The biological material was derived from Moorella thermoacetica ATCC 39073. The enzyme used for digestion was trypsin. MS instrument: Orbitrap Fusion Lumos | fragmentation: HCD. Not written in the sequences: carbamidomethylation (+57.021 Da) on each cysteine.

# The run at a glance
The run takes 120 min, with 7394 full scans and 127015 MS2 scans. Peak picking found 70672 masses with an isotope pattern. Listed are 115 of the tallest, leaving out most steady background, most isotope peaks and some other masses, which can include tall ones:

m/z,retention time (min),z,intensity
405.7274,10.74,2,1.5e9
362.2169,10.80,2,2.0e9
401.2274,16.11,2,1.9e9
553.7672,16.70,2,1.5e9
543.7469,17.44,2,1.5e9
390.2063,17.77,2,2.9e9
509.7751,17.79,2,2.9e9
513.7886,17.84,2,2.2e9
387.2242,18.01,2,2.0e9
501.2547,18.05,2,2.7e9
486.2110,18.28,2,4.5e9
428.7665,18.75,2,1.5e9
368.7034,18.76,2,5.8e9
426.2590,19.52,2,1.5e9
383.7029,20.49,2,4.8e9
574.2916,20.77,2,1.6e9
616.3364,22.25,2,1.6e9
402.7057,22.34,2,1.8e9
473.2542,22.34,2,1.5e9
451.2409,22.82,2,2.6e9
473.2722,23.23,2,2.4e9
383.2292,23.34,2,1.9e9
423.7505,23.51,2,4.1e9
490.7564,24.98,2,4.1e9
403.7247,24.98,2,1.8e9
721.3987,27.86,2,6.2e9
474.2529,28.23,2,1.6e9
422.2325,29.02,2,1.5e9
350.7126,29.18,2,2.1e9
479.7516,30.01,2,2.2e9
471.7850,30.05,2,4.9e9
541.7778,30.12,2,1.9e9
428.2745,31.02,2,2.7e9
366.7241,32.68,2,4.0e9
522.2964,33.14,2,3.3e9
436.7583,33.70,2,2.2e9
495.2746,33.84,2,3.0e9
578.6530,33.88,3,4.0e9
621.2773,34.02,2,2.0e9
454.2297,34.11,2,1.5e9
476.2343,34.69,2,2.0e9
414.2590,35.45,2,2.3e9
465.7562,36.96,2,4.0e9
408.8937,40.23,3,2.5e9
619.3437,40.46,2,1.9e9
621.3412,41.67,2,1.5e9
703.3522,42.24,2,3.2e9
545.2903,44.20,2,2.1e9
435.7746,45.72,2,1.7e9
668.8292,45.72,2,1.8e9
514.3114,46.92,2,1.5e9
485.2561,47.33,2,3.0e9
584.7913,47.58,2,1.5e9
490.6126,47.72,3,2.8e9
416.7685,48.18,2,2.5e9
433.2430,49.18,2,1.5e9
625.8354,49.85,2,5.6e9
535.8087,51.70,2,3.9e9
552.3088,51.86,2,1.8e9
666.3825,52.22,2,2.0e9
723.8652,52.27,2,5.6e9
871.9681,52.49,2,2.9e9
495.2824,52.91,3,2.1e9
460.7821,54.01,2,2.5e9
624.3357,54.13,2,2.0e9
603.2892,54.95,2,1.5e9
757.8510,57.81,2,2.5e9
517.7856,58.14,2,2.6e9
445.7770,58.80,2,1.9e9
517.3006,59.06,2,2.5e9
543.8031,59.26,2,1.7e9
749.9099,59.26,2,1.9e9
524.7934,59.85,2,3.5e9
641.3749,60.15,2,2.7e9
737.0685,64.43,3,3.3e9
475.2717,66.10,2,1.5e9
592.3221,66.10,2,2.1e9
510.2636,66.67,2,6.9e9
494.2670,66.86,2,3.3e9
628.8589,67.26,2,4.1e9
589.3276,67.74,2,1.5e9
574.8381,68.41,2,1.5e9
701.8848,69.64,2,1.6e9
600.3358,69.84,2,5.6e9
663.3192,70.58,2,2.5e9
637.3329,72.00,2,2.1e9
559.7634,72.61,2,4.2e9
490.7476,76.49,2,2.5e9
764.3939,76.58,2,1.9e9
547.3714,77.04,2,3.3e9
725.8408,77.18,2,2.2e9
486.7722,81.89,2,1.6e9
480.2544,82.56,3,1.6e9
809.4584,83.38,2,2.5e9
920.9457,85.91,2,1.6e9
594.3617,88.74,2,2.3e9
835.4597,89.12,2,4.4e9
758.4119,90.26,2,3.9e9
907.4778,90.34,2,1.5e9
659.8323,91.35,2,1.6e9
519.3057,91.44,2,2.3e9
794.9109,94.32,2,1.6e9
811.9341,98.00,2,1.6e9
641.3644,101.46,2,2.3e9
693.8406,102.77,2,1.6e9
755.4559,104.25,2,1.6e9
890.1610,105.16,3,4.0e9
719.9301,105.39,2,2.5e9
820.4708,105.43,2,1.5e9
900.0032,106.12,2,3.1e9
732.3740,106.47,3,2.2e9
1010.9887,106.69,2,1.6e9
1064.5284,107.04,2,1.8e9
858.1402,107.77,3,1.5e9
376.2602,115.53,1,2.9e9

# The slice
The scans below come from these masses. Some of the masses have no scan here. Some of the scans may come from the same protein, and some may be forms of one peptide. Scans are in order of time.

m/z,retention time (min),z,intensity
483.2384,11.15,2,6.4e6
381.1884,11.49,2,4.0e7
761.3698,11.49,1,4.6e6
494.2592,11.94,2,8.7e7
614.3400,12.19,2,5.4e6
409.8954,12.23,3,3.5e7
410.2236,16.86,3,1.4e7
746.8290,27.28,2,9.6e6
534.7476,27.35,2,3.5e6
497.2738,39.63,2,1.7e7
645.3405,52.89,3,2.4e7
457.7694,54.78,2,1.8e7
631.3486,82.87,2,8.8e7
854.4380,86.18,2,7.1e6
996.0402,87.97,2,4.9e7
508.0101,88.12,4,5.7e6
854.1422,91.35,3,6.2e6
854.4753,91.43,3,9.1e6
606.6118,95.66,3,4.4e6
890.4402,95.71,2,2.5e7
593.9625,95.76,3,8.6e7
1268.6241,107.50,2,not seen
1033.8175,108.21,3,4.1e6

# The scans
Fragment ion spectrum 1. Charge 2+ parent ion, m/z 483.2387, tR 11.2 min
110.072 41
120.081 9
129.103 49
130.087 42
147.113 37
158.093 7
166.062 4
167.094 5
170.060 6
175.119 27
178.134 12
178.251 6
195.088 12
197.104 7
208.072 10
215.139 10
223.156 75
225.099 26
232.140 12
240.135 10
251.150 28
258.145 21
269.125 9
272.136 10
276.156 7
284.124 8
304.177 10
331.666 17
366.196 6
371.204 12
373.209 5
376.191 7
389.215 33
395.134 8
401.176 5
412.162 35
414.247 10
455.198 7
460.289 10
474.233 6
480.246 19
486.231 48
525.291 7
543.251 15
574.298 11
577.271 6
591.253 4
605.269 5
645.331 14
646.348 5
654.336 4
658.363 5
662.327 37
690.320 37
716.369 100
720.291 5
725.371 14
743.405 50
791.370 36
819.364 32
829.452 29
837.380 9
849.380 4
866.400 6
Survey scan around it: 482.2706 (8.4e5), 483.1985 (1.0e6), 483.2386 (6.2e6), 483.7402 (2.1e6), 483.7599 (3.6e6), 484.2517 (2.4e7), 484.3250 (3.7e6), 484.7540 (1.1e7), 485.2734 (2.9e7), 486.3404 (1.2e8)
ID: VDRDGFEK
Certainty: high
Assigned peaks: y1+ = 147.113 | y2+ = 276.156 | y4+ = 480.246 | y6++ = 376.191 | y7+ = 866.400 | b3+ = 371.204 | b4+ = 486.231 | b5+ = 543.251 | b6+ = 690.320 | b7+ = 819.364 | y1-H2O+ = 129.103 | y1-NH3+ = 130.087 | y2-H2O+ = 258.145 | y7-NH3+ = 849.380 | a6+ = 662.327 | a7+ = 791.370 | prec-H2O++ = 474.233 | imm. F = 120.081

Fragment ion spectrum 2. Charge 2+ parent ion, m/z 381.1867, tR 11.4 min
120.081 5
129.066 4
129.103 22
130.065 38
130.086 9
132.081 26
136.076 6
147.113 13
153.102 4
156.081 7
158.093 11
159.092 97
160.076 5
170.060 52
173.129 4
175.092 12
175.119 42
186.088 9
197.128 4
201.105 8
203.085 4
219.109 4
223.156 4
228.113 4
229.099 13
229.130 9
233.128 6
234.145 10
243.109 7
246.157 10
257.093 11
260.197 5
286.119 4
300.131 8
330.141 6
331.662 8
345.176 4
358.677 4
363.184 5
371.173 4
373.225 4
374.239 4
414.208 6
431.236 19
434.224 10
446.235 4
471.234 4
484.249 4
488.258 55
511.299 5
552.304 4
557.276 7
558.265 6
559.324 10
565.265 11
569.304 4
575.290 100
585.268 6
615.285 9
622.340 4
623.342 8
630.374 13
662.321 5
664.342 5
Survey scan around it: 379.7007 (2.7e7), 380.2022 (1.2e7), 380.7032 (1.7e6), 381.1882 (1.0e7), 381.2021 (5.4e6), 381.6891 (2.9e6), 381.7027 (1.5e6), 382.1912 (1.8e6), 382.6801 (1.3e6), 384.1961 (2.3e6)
ID: WSGGQAR
Certainty: fairly high
Assigned peaks: y1+ = 175.119 | y2+ = 246.157 | y4+ = 431.236 | y5+ = 488.258 | y6+ = 575.290 | y1-NH3+ = 158.093 | y2-NH3+ = 229.130 | y4-NH3+ = 414.208 | y5-NH3+ = 471.234 | y6-H2O+ = 557.276 | y6-NH3+ = 558.265 | int(GQ) = 186.088 | int(GGQ) = 243.109 | int(SGGQ) = 330.141 | imm. W = 159.092

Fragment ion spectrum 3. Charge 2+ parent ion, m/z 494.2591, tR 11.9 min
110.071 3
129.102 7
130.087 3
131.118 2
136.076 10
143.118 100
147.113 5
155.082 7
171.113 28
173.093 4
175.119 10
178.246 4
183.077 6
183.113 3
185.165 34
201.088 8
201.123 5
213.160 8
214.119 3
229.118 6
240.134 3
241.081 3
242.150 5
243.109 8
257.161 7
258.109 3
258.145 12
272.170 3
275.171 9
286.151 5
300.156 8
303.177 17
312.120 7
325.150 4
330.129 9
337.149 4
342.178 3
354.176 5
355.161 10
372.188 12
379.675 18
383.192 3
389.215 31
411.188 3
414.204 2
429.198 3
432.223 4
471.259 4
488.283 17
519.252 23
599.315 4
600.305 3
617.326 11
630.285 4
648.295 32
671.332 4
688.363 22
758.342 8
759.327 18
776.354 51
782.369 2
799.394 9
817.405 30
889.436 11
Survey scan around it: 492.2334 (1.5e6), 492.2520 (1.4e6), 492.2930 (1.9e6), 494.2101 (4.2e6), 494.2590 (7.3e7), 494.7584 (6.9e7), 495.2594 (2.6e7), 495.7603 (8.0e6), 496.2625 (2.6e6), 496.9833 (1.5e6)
ID: AVEAEVNQK
Certainty: high
Assigned peaks: y1+ = 147.113 | y2+ = 275.171 | y3+ = 389.215 | y4+ = 488.283 | y5+ = 617.326 | y6+ = 688.363 | y7+ = 817.405 | b2+ = 171.113 | b3+ = 300.156 | y1-H2O+ = 129.102 | y1-NH3+ = 130.087 | y2-H2O+ = 257.161 | y2-NH3+ = 258.145 | y3-NH3+ = 372.188 | y4-NH3+ = 471.259 | y5-NH3+ = 600.305 | y6-NH3+ = 671.332 | y7-H2O+ = 799.394 | a2+ = 143.118 | int(EA-CO) = 173.093 | int(EA-H2O) = 183.077 | int(EA) = 201.088 | int(VE-CO) = 201.123 | int(VN) = 214.119 | int(VE) = 229.118 | int(NQ) = 243.109 | int(EAE-H2O) = 312.120 | int(EAE) = 330.129 | int(VNQ) = 342.178 | int(VEAE) = 429.198
Probably mixed in: VLQESEQR (2+), giving y1+ = 175.119 | b2+ = 213.160 | y2+ = 303.177 | y3+ = 432.223 | y4+ = 519.252 | y5+ = 648.295 | y6+ = 776.354 | y7+ = 889.436

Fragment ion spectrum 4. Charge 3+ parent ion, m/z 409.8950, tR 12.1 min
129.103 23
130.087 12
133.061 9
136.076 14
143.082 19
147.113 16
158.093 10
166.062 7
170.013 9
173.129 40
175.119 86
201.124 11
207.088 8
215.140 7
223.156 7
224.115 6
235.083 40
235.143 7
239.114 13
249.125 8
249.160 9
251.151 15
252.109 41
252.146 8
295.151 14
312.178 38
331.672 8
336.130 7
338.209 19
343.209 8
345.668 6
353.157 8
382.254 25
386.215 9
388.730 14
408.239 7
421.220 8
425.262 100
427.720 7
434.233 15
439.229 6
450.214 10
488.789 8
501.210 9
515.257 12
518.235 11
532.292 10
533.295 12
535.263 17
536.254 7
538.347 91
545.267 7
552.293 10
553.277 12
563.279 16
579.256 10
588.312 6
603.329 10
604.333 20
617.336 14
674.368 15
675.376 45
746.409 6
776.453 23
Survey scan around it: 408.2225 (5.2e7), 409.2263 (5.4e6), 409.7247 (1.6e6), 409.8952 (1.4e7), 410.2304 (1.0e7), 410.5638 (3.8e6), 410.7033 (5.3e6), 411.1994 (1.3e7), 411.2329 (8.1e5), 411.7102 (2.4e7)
ID: NHTVTHLLHR
Certainty: high
Assigned peaks: y1+ = 175.119 | y2+ = 312.178 | y3+ = 425.262 | y4+ = 538.347 | y5++ = 338.209 | y6+ = 776.453 | y6++ = 388.730 | y8++ = 488.789 | b2+ = 252.109 | b3+ = 353.157 | b5+ = 553.277 | b6++ = 345.668 | y1-NH3+ = 158.093 | y2-NH3+ = 295.151 | y3-NH3+ = 408.239 | b2-NH3+ = 235.083 | b3-NH3+ = 336.130 | b5-H2O+ = 535.263 | a2+ = 224.115 | int(TV-CO) = 173.129 | int(TV) = 201.124 | int(HL-CO) = 223.156 | int(HT) = 239.114 | int(HL) = 251.151 | int(HTVT) = 439.229

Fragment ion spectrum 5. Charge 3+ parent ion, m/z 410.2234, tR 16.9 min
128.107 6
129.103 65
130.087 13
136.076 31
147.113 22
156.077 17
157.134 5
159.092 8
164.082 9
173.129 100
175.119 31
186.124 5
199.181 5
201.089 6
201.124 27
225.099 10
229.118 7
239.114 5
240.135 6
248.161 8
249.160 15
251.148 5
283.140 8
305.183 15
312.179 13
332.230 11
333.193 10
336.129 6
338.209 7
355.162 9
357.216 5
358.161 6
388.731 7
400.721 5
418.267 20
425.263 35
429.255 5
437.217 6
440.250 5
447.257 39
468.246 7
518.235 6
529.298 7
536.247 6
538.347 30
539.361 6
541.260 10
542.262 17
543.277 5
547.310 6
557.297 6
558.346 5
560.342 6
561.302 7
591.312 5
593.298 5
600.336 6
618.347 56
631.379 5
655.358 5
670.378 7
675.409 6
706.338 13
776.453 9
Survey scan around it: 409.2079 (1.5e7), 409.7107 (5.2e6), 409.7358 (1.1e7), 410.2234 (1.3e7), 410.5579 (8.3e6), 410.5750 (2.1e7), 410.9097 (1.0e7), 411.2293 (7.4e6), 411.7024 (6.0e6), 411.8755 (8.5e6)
Relative to scan 4, the neutral mass is about 0.99 Da heavier. The peaks in common include scan 4's y1+, y2+, y3+, y4+, y5++, y6+ and y6++.
ID: N(deam)HTVTHLLHR
Certainty: fairly high
Assigned peaks: y1+ = 175.119 | y2+ = 312.179 | y3+ = 425.263 | y4+ = 538.347 | y5+ = 675.409 | y5++ = 338.209 | y6+ = 776.453 | y6++ = 388.731 | y7-H2O++ = 429.255 | b3-H2O+ = 336.129 | b5-H2O+ = 536.247 | a2+ = 225.099

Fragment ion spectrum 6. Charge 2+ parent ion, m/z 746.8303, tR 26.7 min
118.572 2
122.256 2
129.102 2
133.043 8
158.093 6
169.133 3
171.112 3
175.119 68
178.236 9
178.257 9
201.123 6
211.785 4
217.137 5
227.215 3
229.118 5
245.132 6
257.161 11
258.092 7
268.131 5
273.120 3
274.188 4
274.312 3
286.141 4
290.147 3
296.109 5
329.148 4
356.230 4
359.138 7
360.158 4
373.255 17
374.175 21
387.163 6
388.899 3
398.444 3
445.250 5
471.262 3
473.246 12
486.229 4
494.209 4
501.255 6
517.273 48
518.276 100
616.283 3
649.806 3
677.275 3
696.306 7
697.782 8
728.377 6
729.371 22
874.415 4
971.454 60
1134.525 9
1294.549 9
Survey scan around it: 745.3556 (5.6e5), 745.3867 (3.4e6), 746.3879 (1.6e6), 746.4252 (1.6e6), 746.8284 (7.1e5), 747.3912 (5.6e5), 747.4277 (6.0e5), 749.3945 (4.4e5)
ID: TPCYPEGGGQVGDR
Certainty: high
Assigned peaks: y1+ = 175.119 | y2+ = 290.147 | y9+ = 874.415 | y10+ = 971.454 | y10++ = 486.229 | y11+ = 1134.525 | y12+ = 1294.549 | y13++ = 696.306 | b3+ = 359.138 | y1-NH3+ = 158.093 | y2-NH3+ = 273.120 | a2+ = 171.112 | imm. C(cam) = 133.043

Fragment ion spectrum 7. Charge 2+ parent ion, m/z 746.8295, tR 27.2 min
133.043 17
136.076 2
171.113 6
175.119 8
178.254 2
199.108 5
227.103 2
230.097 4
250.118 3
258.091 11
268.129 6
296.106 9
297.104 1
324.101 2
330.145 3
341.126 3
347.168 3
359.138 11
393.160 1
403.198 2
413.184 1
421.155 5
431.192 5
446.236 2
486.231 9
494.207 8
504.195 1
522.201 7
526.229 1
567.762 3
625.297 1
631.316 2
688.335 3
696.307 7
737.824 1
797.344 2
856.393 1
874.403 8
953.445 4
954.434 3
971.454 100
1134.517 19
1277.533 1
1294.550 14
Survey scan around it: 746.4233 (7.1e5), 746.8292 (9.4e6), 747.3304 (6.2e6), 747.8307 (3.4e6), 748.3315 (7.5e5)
Same precursor as scan 6 and at about the same time. Recurring here: that scan's b3+, y1+, y9+, y10+, y10++, y11+, y12+ and y13++.
ID: TPCYPEGGGQVGDR
Certainty: high
Assigned peaks: y1+ = 175.119 | y3+ = 347.168 | y4+ = 446.236 | y6+ = 631.316 | y7+ = 688.335 | y9+ = 874.403 | y10+ = 971.454 | y10++ = 486.231 | y11+ = 1134.517 | y11++ = 567.762 | y12+ = 1294.550 | y13++ = 696.307 | b2+ = 199.108 | b3+ = 359.138 | b4+ = 522.201 | y9-H2O+ = 856.393 | y10-H2O+ = 953.445 | y10-NH3+ = 954.434 | y12-NH3+ = 1277.533 | b3-H2O+ = 341.126 | b4-H2O+ = 504.195 | a2+ = 171.113 | a4+ = 494.207 | prec-H2O++ = 737.824 | int(PE) = 227.103 | int(PC-CO) = 230.097 | int(PC) = 258.091 | int(CY-CO) = 296.106 | int(CY) = 324.101 | int(PCY) = 421.155 | int(PEGGGQ) = 526.229 | imm. C(cam) = 133.043 | imm. Y = 136.076

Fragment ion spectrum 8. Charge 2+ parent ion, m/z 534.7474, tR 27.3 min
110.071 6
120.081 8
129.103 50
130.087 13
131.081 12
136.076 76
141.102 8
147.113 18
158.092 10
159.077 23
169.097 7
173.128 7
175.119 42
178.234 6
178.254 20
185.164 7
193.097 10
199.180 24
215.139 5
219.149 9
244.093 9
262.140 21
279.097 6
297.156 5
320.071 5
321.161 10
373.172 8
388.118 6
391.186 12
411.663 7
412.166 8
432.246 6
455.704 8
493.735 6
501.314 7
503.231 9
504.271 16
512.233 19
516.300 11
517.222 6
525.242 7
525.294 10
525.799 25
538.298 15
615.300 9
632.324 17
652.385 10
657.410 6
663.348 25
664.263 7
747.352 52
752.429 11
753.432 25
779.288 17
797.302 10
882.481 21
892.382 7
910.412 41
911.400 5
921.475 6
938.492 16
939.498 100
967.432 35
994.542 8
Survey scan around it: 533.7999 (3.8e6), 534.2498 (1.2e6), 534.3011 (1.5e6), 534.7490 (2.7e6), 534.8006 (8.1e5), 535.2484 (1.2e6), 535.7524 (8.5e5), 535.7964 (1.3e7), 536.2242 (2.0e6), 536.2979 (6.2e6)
ID: TGYDQLEDK
Certainty: high
Assigned peaks: y1+ = 147.113 | y2+ = 262.140 | y3+ = 391.186 | y4+ = 504.271 | y5+ = 632.324 | y6+ = 747.352 | y7+ = 910.412 | y7++ = 455.704 | y8+ = 967.432 | b2+ = 159.077 | y1-H2O+ = 129.103 | y1-NH3+ = 130.087 | y3-H2O+ = 373.172 | y5-NH3+ = 615.300 | a2+ = 131.081 | imm. Y = 136.076

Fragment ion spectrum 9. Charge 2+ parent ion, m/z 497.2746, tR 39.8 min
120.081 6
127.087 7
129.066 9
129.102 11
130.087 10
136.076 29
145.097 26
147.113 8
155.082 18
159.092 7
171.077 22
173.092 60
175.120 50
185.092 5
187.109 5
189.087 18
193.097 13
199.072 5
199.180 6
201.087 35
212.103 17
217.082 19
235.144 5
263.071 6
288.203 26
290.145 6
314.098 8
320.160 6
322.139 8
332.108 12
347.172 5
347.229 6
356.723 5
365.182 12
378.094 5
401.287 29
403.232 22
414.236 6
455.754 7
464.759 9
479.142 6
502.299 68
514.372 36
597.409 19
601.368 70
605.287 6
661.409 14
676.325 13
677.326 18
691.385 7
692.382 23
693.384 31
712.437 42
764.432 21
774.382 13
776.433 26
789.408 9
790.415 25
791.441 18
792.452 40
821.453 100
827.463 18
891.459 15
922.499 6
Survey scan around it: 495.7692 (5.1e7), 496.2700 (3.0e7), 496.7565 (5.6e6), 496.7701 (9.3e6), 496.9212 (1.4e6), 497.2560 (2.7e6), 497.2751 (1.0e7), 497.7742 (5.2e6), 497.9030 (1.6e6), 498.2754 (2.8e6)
ID: ATGYVVLDR
Certainty: high
Assigned peaks: y1+ = 175.120 | y2+ = 290.145 | y3+ = 403.232 | y4+ = 502.299 | y5+ = 601.368 | y6+ = 764.432 | y7+ = 821.453 | y8+ = 922.499 | b2+ = 173.092 | b2-H2O+ = 155.082 | b3-H2O+ = 212.103 | a2+ = 145.097 | int(GYV) = 320.160 | int(TGY) = 322.139 | imm. Y = 136.076

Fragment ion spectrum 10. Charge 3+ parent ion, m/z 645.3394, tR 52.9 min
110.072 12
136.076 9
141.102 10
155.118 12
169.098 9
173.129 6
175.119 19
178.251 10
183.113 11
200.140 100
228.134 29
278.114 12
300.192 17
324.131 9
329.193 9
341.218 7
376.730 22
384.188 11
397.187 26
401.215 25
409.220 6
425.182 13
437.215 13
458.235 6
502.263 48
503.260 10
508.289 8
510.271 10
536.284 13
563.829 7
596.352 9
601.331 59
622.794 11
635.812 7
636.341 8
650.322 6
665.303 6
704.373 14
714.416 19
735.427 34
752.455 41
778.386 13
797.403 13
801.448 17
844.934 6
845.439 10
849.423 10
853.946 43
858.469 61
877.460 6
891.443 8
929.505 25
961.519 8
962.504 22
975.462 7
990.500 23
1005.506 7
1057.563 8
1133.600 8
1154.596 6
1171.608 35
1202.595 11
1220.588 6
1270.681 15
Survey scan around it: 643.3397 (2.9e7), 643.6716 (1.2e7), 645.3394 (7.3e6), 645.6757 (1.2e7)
ID: NILGEHVNQAGSLVTPER
Certainty: high
Assigned peaks: y1+ = 175.119 | y3+ = 401.215 | y4+ = 502.263 | y5+ = 601.331 | y6+ = 714.416 | y7+ = 801.448 | y8+ = 858.469 | y9+ = 929.505 | y10+ = 1057.563 | y11+ = 1171.608 | y12+ = 1270.681 | y13++ = 704.373 | y15++ = 797.403 | y16++ = 853.946 | b2+ = 228.134 | b3+ = 341.218 | b8+ = 877.460 | b9+ = 1005.506 | b9++ = 503.260 | y3-NH3+ = 384.188 | y16-H2O++ = 844.934 | y16-NH3++ = 845.439 | b12-H2O+ = 1202.595 | a2+ = 200.140 | int(SLV) = 300.192 | int(GEH) = 324.131 | int(LGEH) = 437.215 | imm. H = 110.072

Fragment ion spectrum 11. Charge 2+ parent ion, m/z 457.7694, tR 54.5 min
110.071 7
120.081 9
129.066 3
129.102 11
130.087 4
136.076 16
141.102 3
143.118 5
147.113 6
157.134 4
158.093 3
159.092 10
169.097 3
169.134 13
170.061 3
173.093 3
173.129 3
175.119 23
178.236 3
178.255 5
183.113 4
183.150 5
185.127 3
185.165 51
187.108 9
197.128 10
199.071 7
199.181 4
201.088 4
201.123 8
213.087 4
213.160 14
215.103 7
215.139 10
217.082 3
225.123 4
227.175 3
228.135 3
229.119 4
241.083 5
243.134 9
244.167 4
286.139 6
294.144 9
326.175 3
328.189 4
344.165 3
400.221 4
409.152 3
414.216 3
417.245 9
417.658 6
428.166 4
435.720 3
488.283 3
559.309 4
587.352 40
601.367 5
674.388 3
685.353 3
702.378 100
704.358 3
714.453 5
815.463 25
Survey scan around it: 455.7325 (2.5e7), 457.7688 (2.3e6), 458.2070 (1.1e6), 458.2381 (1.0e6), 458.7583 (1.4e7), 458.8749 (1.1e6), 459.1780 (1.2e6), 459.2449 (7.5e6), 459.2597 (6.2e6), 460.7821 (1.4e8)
ID: VLN(deam)GILER
Certainty: high
Assigned peaks: y1+ = 175.119 | y3+ = 417.245 | y5+ = 587.352 | y6+ = 702.378 | y7+ = 815.463 | b2+ = 213.160 | b3+ = 328.189 | y1-NH3+ = 158.093 | y3-NH3+ = 400.221 | y6-NH3+ = 685.353 | a2+ = 185.165 | int(IL-CO) = 199.181 | int(LN(deam)-CO) = 201.123 | int(LE-CO) = 215.139 | int(LE-H2O) = 225.123 | int(IL) = 227.175 | int(LN(deam)) = 229.119 | int(LE) = 243.134 | int(LN(deam)G) = 286.139

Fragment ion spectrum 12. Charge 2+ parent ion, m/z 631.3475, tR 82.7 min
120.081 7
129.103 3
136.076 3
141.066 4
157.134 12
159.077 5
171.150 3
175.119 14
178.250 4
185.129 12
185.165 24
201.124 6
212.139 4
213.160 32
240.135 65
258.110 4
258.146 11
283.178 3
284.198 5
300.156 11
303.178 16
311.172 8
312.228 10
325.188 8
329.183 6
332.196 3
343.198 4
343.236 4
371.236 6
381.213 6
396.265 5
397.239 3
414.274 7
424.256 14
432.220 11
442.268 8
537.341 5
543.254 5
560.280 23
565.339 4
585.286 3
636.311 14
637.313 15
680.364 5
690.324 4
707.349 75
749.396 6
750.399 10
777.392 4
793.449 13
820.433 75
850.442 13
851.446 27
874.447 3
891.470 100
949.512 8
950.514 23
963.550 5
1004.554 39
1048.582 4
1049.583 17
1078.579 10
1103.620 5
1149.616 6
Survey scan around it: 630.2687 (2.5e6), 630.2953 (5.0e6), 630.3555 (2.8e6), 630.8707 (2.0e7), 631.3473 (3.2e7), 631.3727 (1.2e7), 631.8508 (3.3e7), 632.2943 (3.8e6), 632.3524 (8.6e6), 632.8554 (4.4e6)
ID: GTVLALFQEGAR
Certainty: high
Assigned peaks: y1+ = 175.119 | y3+ = 303.178 | y4+ = 432.220 | y5+ = 560.280 | y6+ = 707.349 | y7+ = 820.433 | y8+ = 891.470 | y9+ = 1004.554 | y10+ = 1103.620 | b2+ = 159.077 | b3+ = 258.146 | b5+ = 442.268 | y5-NH3+ = 543.254 | y6-NH3+ = 690.324 | y8-NH3+ = 874.447 | b2-H2O+ = 141.066 | b3-H2O+ = 240.135 | b5-H2O+ = 424.256 | b6-H2O+ = 537.341 | a5+ = 414.274 | int(VL-CO) = 185.165 | int(TV) = 201.124 | int(VL) = 213.160 | int(QE) = 258.110 | int(VLA) = 284.198 | int(ALF) = 332.196 | imm. F = 120.081
Probably mixed in: IADAVLDAIYAK (2+), giving b2+ = 185.129 | b3+ = 300.156 | y3+ = 381.213 | y5+ = 565.339 | y6+ = 680.364 | y7+ = 793.449 | y9+ = 963.550 | y10+ = 1078.579 | y11+ = 1149.616

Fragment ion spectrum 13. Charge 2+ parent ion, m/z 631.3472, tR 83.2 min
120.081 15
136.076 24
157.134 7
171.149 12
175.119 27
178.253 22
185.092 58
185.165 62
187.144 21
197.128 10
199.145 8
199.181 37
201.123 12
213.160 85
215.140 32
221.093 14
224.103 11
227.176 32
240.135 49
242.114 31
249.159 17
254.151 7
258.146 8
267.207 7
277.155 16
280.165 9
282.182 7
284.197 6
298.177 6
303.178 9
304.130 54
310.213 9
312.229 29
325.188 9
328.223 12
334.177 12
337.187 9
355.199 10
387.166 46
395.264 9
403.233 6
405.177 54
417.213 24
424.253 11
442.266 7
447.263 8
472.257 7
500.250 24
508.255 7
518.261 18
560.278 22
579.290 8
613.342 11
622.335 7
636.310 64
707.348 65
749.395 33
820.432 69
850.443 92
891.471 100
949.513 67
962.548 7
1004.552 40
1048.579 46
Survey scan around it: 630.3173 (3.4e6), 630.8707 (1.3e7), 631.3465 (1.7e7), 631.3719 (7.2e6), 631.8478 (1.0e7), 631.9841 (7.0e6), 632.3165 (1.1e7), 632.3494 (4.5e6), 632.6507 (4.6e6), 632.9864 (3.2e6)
The same precursor as scan 12. Shared peaks include scan 12's b5+, y1+, y3+, y5+, y6+, y7+, y8+ and y9+.
ID: GTVLALFQEGAR
Certainty: high
Assigned peaks: y1+ = 175.119 | y3+ = 303.178 | y5+ = 560.278 | y6+ = 707.348 | y7+ = 820.432 | y8+ = 891.471 | y9+ = 1004.552 | b3+ = 258.146 | b5+ = 442.266 | b3-H2O+ = 240.135 | b5-H2O+ = 424.253 | int(VLA) = 284.197 | int(FQE-H2O) = 387.166 | int(FQE) = 405.177 | int(LFQE) = 518.261 | imm. F = 120.081
Probably mixed in: VLVVTIGAFGER (2+), giving b2+ = 213.160 | b3+ = 312.229 | y4+ = 508.255 | y5+ = 579.290 | y6+ = 636.310 | y7+ = 749.395 | y8+ = 850.443 | y9+ = 949.513 | y10+ = 1048.579

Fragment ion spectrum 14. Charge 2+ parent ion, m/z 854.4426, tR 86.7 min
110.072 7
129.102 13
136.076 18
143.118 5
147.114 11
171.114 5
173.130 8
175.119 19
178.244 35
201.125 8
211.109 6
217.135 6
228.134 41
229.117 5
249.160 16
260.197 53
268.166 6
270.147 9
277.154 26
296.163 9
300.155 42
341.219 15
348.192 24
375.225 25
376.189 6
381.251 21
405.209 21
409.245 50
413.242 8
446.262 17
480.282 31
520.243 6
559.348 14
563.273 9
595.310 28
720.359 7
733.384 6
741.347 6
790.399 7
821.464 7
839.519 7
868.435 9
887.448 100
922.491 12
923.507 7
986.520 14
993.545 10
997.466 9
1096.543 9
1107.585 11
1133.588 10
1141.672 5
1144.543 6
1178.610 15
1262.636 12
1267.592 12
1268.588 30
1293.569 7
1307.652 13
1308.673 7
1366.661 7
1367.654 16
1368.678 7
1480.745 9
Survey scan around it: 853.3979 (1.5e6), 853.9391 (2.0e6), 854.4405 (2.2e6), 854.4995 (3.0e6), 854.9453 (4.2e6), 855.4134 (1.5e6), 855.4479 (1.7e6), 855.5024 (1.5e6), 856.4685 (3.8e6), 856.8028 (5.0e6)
Relative to scan 9, this peptide measures about 714.34 Da heavier. The peaks in common include that scan's y1+, y7+ and y8+. Moved by the same mass: that scan's b2+ to 887.448 (b9+ here).
ID: VTSLEANATGYVVLDR
Certainty: medium
Assigned peaks: y1+ = 175.119 | y7+ = 821.464 | y8+ = 922.491 | y9+ = 993.545 | y10+ = 1107.585 | y11+ = 1178.610 | y12+ = 1307.652 | b2+ = 201.125 | b9+ = 887.448 | b3-H2O+ = 270.147 | a2+ = 173.130 | imm. Y = 136.076

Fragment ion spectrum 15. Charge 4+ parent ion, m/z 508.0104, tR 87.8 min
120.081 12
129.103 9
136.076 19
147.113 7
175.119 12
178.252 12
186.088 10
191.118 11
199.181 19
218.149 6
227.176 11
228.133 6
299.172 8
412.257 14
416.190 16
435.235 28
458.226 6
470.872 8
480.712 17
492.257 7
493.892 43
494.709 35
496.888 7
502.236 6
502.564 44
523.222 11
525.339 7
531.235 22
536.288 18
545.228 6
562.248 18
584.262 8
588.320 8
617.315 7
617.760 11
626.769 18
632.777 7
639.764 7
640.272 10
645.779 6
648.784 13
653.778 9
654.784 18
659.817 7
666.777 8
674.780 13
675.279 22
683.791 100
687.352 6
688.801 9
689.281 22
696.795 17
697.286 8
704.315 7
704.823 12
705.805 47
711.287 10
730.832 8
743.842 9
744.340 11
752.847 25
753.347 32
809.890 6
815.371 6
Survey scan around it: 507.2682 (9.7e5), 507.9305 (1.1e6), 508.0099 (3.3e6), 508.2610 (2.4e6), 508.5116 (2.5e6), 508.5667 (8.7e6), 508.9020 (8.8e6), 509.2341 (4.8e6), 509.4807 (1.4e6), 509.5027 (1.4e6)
ID: ILANLPVTTLETSYQEAK + a calcium ion in place of two protons (+37.947 Da) (site open)
Certainty: low
Assigned peaks: y1+ = 147.113 | y2+ = 218.149 | y11++ = 654.784 | y12++ = 704.315 | y13++ = 752.847 | b2+ = 227.176 | b4+ = 412.257 | b5+ = 525.339 | y1-H2O+ = 129.103 | y4-NH3+ = 458.226 | y9-NH3++ = 545.228 | y11-H2O++ = 645.779 | y13-H2O++ = 743.842 | y13-NH3++ = 744.340 | a2+ = 199.181 | imm. Y = 136.076 | y13++ 13C = 753.347

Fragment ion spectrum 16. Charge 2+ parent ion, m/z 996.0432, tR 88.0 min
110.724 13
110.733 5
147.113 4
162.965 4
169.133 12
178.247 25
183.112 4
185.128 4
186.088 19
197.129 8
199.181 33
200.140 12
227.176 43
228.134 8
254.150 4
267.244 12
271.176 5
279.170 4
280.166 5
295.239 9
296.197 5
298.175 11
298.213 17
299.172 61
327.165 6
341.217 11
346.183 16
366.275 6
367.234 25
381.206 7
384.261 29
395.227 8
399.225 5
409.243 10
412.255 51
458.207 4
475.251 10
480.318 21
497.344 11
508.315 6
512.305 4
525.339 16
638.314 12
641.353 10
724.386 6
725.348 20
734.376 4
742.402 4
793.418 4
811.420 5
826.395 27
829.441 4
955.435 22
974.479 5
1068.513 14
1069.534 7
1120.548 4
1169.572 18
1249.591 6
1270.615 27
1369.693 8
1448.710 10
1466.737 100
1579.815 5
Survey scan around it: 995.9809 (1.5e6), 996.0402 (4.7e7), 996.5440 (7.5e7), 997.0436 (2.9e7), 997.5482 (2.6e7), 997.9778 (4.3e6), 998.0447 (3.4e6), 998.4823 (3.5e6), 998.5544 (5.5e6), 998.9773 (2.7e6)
ID: ILANLPVTTLETSYQEAK
Certainty: high
Assigned peaks: y1+ = 147.113 | y4+ = 475.251 | y5+ = 638.314 | y6+ = 725.348 | y7+ = 826.395 | y8+ = 955.435 | y9+ = 1068.513 | y10+ = 1169.572 | y11+ = 1270.615 | y12+ = 1369.693 | y13+ = 1466.737 | y14+ = 1579.815 | b2+ = 227.176 | b3+ = 298.213 | b4+ = 412.255 | b5+ = 525.339 | y2-H2O+ = 200.140 | b4-NH3+ = 395.227 | b5-NH3+ = 508.315 | a2+ = 199.181 | a4+ = 384.261 | a5+ = 497.344 | int(PV-CO) = 169.133 | int(LA) = 185.128 | int(AN) = 186.088 | int(PV) = 197.129 | int(NL) = 228.134 | int(PVT-H2O) = 280.166 | int(PVT) = 298.175 | int(LAN) = 299.172 | int(PVTT) = 399.225 | int(PVTTL) = 512.305 | int(PVTTLE) = 641.353

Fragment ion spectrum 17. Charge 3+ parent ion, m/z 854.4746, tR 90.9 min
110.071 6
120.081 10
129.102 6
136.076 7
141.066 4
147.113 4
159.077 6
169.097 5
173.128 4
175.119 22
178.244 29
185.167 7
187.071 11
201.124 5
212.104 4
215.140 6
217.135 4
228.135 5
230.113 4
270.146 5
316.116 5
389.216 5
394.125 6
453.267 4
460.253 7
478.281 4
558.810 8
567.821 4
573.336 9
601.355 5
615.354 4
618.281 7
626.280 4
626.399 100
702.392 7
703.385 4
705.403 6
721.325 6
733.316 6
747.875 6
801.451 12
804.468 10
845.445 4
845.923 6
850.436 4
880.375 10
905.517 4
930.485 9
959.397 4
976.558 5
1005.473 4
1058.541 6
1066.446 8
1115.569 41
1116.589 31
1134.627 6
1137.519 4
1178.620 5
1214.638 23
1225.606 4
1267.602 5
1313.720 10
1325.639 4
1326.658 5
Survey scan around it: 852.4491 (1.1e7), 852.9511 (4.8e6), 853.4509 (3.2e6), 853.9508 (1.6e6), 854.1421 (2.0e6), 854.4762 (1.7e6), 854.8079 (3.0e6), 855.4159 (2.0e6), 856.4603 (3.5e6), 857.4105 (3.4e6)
ID: IVHQINVTAGTLVVGQEVEIAVDR picked at isotope +1
Certainty: high
Assigned peaks: y1+ = 175.119 | y3+ = 389.216 | y4+ = 460.253 | y5+ = 573.336 | y6+ = 702.392 | y7+ = 801.451 | y8+ = 930.485 | y9+ = 1058.541 | y10+ = 1115.569 | y11+ = 1214.638 | y12+ = 1313.720 | b4+ = 478.281 | b6+ = 705.403 | b7+ = 804.468 | b8+ = 905.517 | b8++ = 453.267 | b9+ = 976.558 | b11+ = 1134.627 | b11++ = 567.821 | b11-H2O++ = 558.810 | b12-H2O++ = 615.354 | a2+ = 185.167 | int(TAG-H2O) = 212.104 | int(TAG) = 230.113 | imm. H = 110.071

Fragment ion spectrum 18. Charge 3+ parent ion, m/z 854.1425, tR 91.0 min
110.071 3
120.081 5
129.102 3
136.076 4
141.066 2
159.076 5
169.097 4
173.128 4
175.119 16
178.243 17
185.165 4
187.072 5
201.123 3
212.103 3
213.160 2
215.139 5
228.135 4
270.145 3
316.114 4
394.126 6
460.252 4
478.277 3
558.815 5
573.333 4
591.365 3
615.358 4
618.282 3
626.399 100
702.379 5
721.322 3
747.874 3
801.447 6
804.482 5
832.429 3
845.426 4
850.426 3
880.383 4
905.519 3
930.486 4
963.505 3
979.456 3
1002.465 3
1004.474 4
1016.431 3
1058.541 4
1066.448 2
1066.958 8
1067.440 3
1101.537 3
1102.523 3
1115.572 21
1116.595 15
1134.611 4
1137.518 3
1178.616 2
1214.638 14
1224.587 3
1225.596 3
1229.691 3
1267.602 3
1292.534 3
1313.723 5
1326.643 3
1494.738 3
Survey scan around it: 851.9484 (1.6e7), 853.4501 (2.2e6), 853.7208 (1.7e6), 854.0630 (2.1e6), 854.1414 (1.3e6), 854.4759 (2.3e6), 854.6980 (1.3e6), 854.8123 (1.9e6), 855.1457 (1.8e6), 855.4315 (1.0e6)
ID: IVHQINVTAGTLVVGQEVEIAVDR
Certainty: high
Assigned peaks: y1+ = 175.119 | y4+ = 460.252 | y5+ = 573.333 | y6+ = 702.379 | y7+ = 801.447 | y8+ = 930.486 | y9+ = 1058.541 | y10+ = 1115.572 | y11+ = 1214.638 | y12+ = 1313.723 | b2+ = 213.160 | b4+ = 478.277 | b5+ = 591.365 | b7+ = 804.482 | b8+ = 905.519 | b11-H2O++ = 558.815 | b12-H2O+ = 1229.691 | b12-H2O++ = 615.358 | a2+ = 185.165 | imm. H = 110.071

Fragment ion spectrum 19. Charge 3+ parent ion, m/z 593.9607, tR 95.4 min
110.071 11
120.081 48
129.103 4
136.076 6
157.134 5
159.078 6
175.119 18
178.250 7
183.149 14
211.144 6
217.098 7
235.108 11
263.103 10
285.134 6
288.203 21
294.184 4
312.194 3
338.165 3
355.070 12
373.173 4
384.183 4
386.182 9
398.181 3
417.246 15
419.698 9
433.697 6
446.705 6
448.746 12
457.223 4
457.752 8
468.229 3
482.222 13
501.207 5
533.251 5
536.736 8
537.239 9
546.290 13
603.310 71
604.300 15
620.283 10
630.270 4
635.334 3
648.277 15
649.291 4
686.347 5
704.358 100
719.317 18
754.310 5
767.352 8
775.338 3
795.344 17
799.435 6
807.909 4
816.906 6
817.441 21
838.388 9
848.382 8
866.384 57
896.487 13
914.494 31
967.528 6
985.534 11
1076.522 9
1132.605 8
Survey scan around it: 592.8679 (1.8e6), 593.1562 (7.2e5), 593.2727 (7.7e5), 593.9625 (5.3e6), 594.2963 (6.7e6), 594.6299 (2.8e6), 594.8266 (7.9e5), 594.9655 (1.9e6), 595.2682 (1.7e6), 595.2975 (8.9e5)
ID: FDFTHFAPLTGEELR
Certainty: high
Assigned peaks: y1+ = 175.119 | y2+ = 288.203 | y3+ = 417.246 | y4+ = 546.290 | y5+ = 603.310 | y6+ = 704.358 | y7+ = 817.441 | y8+ = 914.494 | y8++ = 457.752 | y9+ = 985.534 | y10+ = 1132.605 | y11++ = 635.334 | y14++ = 816.906 | b2+ = 263.103 | b5+ = 648.277 | b6+ = 795.344 | b6++ = 398.181 | b7+ = 866.384 | b7++ = 433.697 | b8++ = 482.222 | b9+ = 1076.522 | y6-H2O+ = 686.347 | y7-H2O+ = 799.435 | y8-H2O+ = 896.487 | y8-H2O++ = 448.746 | y9-H2O+ = 967.528 | b5-H2O+ = 630.270 | a2+ = 235.108 | a5+ = 620.283 | a6+ = 767.352 | a7+ = 838.388 | int(TG) = 159.078 | int(PL-CO) = 183.149 | int(PL) = 211.144 | int(HF) = 285.134 | int(PLT-H2O) = 294.184 | int(PLT) = 312.194 | int(FTH) = 386.182 | int(THFA) = 457.223 | int(DFTH) = 501.207 | int(FTHF) = 533.251 | imm. H = 110.071 | imm. F = 120.081

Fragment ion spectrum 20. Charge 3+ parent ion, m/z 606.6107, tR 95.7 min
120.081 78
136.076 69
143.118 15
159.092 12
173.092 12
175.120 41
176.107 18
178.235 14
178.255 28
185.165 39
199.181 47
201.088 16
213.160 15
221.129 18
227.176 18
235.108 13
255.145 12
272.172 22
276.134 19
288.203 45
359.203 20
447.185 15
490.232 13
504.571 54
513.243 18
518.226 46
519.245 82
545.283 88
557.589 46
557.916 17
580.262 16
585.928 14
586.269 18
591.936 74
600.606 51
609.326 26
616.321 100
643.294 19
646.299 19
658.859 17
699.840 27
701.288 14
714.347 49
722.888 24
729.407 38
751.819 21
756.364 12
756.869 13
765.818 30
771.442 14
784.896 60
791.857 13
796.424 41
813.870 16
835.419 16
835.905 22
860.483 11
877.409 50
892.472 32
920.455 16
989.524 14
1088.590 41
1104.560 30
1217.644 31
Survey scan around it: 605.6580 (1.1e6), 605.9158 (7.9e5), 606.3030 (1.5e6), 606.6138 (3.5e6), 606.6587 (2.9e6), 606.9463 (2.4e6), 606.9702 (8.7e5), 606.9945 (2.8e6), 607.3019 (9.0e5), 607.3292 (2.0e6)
ID: not identified

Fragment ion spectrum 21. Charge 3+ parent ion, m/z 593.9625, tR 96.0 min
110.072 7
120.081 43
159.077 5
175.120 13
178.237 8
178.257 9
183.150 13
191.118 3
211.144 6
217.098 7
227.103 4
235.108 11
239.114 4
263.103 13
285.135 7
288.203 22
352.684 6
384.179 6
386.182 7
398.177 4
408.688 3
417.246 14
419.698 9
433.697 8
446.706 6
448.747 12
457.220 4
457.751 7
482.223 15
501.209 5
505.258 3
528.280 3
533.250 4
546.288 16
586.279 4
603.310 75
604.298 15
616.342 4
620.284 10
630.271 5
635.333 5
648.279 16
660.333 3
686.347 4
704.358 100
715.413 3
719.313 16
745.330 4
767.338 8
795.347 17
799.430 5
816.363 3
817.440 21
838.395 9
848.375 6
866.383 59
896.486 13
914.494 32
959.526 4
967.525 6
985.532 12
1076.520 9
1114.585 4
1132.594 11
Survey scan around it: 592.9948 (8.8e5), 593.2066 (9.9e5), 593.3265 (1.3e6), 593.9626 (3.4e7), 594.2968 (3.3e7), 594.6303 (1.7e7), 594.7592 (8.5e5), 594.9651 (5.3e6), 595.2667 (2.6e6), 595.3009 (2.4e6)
Same precursor as scan 19. The peaks in common include scan 19's y5+, y6+, y7+, y8+, y8++, y9+, y10+ and y11++.
ID: FDFTHFAPLTGEELR
Certainty: high
Assigned peaks: y1+ = 175.120 | y2+ = 288.203 | y3+ = 417.246 | y4+ = 546.288 | y5+ = 603.310 | y6+ = 704.358 | y6++ = 352.684 | y7+ = 817.440 | y8+ = 914.494 | y8++ = 457.751 | y9+ = 985.532 | y10+ = 1132.594 | y11++ = 635.333 | b2+ = 263.103 | b5+ = 648.279 | b6+ = 795.347 | b6++ = 398.177 | b7+ = 866.383 | b7++ = 433.697 | b8++ = 482.223 | b9+ = 1076.520 | y4-H2O+ = 528.280 | y5-NH3+ = 586.279 | y6-H2O+ = 686.347 | y7-H2O+ = 799.430 | y8-H2O+ = 896.486 | y8-H2O++ = 448.747 | y9-H2O+ = 967.525 | y10-H2O+ = 1114.585 | b5-H2O+ = 630.271 | b7-H2O+ = 848.375 | a2+ = 235.108 | a5+ = 620.284 | a7+ = 838.395 | int(TG) = 159.077 | int(PL-CO) = 183.150 | int(PL) = 211.144 | int(TH) = 239.114 | int(HF) = 285.135 | int(FTH) = 386.182 | int(THFA) = 457.220 | int(DFTH) = 501.209 | int(FTHF) = 533.250 | imm. H = 110.072 | imm. F = 120.081

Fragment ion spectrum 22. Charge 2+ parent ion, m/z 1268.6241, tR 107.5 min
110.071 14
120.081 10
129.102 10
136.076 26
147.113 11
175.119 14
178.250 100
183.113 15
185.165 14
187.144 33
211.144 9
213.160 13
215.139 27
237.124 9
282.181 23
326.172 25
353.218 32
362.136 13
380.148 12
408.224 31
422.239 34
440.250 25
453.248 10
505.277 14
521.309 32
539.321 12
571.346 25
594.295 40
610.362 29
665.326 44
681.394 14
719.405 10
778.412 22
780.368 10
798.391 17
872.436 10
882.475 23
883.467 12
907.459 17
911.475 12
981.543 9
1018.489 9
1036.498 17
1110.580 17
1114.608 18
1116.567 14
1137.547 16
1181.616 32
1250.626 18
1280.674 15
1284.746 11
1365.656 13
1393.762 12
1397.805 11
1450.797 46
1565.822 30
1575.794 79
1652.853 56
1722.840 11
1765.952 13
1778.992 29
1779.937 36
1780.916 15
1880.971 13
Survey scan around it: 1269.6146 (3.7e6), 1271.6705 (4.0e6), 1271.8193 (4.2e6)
ID: TLYDTYGFPLDLTEEIAGEGGFK
Certainty: fairly high
Assigned peaks: y1+ = 147.113 | y4+ = 408.224 | y6+ = 594.295 | y7+ = 665.326 | y8+ = 778.412 | y9+ = 907.459 | y10+ = 1036.498 | y11+ = 1137.547 | y12+ = 1250.626 | y13+ = 1365.656 | y15+ = 1575.794 | b2+ = 215.139 | y1-H2O+ = 129.102 | y10-H2O+ = 1018.489 | a2+ = 187.144 | int(PLD) = 326.172 | int(YDT-H2O) = 362.136 | int(YDT) = 380.148 | imm. F = 120.081 | imm. Y = 136.076

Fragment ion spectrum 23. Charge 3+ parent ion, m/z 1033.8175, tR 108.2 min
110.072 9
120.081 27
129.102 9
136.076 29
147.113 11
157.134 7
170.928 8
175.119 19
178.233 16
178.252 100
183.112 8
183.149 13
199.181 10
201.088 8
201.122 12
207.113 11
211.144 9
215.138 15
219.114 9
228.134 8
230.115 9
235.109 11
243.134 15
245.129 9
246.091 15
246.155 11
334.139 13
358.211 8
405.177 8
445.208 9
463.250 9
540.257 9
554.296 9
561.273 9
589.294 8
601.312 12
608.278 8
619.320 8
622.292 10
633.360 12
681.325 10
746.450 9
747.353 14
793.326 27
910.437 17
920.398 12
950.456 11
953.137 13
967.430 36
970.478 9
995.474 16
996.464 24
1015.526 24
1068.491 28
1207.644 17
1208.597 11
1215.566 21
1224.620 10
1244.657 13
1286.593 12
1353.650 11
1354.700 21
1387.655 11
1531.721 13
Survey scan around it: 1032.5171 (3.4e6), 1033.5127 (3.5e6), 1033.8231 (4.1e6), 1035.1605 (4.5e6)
Relative to scan 8, the neutral mass is about 2030.95 Da heavier. Recurring here: that scan's y1+, y6+ and y8+.
ID: AYDFALAFAGALEDISGTAFTGYDQLEDK
Certainty: fairly high
Assigned peaks: y1+ = 147.113 | y6+ = 747.353 | y8+ = 967.430 | y9+ = 1068.491 | y10+ = 1215.566 | y10++ = 608.278 | y11+ = 1286.593 | y12+ = 1387.655 | y14+ = 1531.721 | b2+ = 235.109 | b6+ = 681.325 | b9+ = 970.478 | y1-H2O+ = 129.102 | a2+ = 207.113 | int(GTA) = 230.115 | int(DFA) = 334.139 | imm. F = 120.081 | imm. Y = 136.076

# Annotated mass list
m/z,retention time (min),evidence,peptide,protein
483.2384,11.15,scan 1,VDRDGFEK,alaS
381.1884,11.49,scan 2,WSGGQAR,alaS
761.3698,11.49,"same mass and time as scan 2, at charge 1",WSGGQAR,alaS
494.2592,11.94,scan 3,AVEAEVNQK,alaS
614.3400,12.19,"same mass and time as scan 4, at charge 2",NHTVTHLLHR,alaS
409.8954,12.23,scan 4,NHTVTHLLHR,alaS
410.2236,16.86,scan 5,N(deam)HTVTHLLHR,alaS
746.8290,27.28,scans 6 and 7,TPCYPEGGGQVGDR,alaS
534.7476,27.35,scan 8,TGYDQLEDK,alaS
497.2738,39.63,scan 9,ATGYVVLDR,alaS
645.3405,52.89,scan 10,NILGEHVNQAGSLVTPER,alaS
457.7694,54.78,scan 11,VLN(deam)GILER,alaS
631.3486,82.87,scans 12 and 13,GTVLALFQEGAR,alaS
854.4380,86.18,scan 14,VTSLEANATGYVVLDR (uncertain),"alaS, if the peptide is right"
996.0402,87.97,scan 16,ILANLPVTTLETSYQEAK,alaS
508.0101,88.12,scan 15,ILANLPVTTLETSYQEAK with a calcium ion in place of two protons (+37.947 Da); the site is not settled (only a guess),"alaS, if the peptide is right"
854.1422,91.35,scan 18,IVHQINVTAGTLVVGQEVEIAVDR,alaS
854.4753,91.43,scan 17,IVHQINVTAGTLVVGQEVEIAVDR picked at isotope +1,alaS
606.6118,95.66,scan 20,unknown,-
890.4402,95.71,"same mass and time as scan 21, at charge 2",FDFTHFAPLTGEELR,alaS
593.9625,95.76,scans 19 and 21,FDFTHFAPLTGEELR,alaS
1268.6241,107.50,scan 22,TLYDTYGFPLDLTEEIAGEGGFK,alaS
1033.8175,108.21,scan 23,AYDFALAFAGALEDISGTAFTGYDQLEDK,alaS

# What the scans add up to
- Scans 1, 2, 3, 4, 5, 6, 7, 8, 9, 10, 11, 12, 13, 16, 17, 18, 19, 21, 22 and 23: 15 peptides of Alanine--tRNA ligase (alaS, Q2RHZ3). These scans cover residues 371-378, 394-424, 442-482, 490-512, 517-523, 535-558, 567-576, 580-597 and 600-641 of its 881 residues. Scans 14 and 15 may belong here too.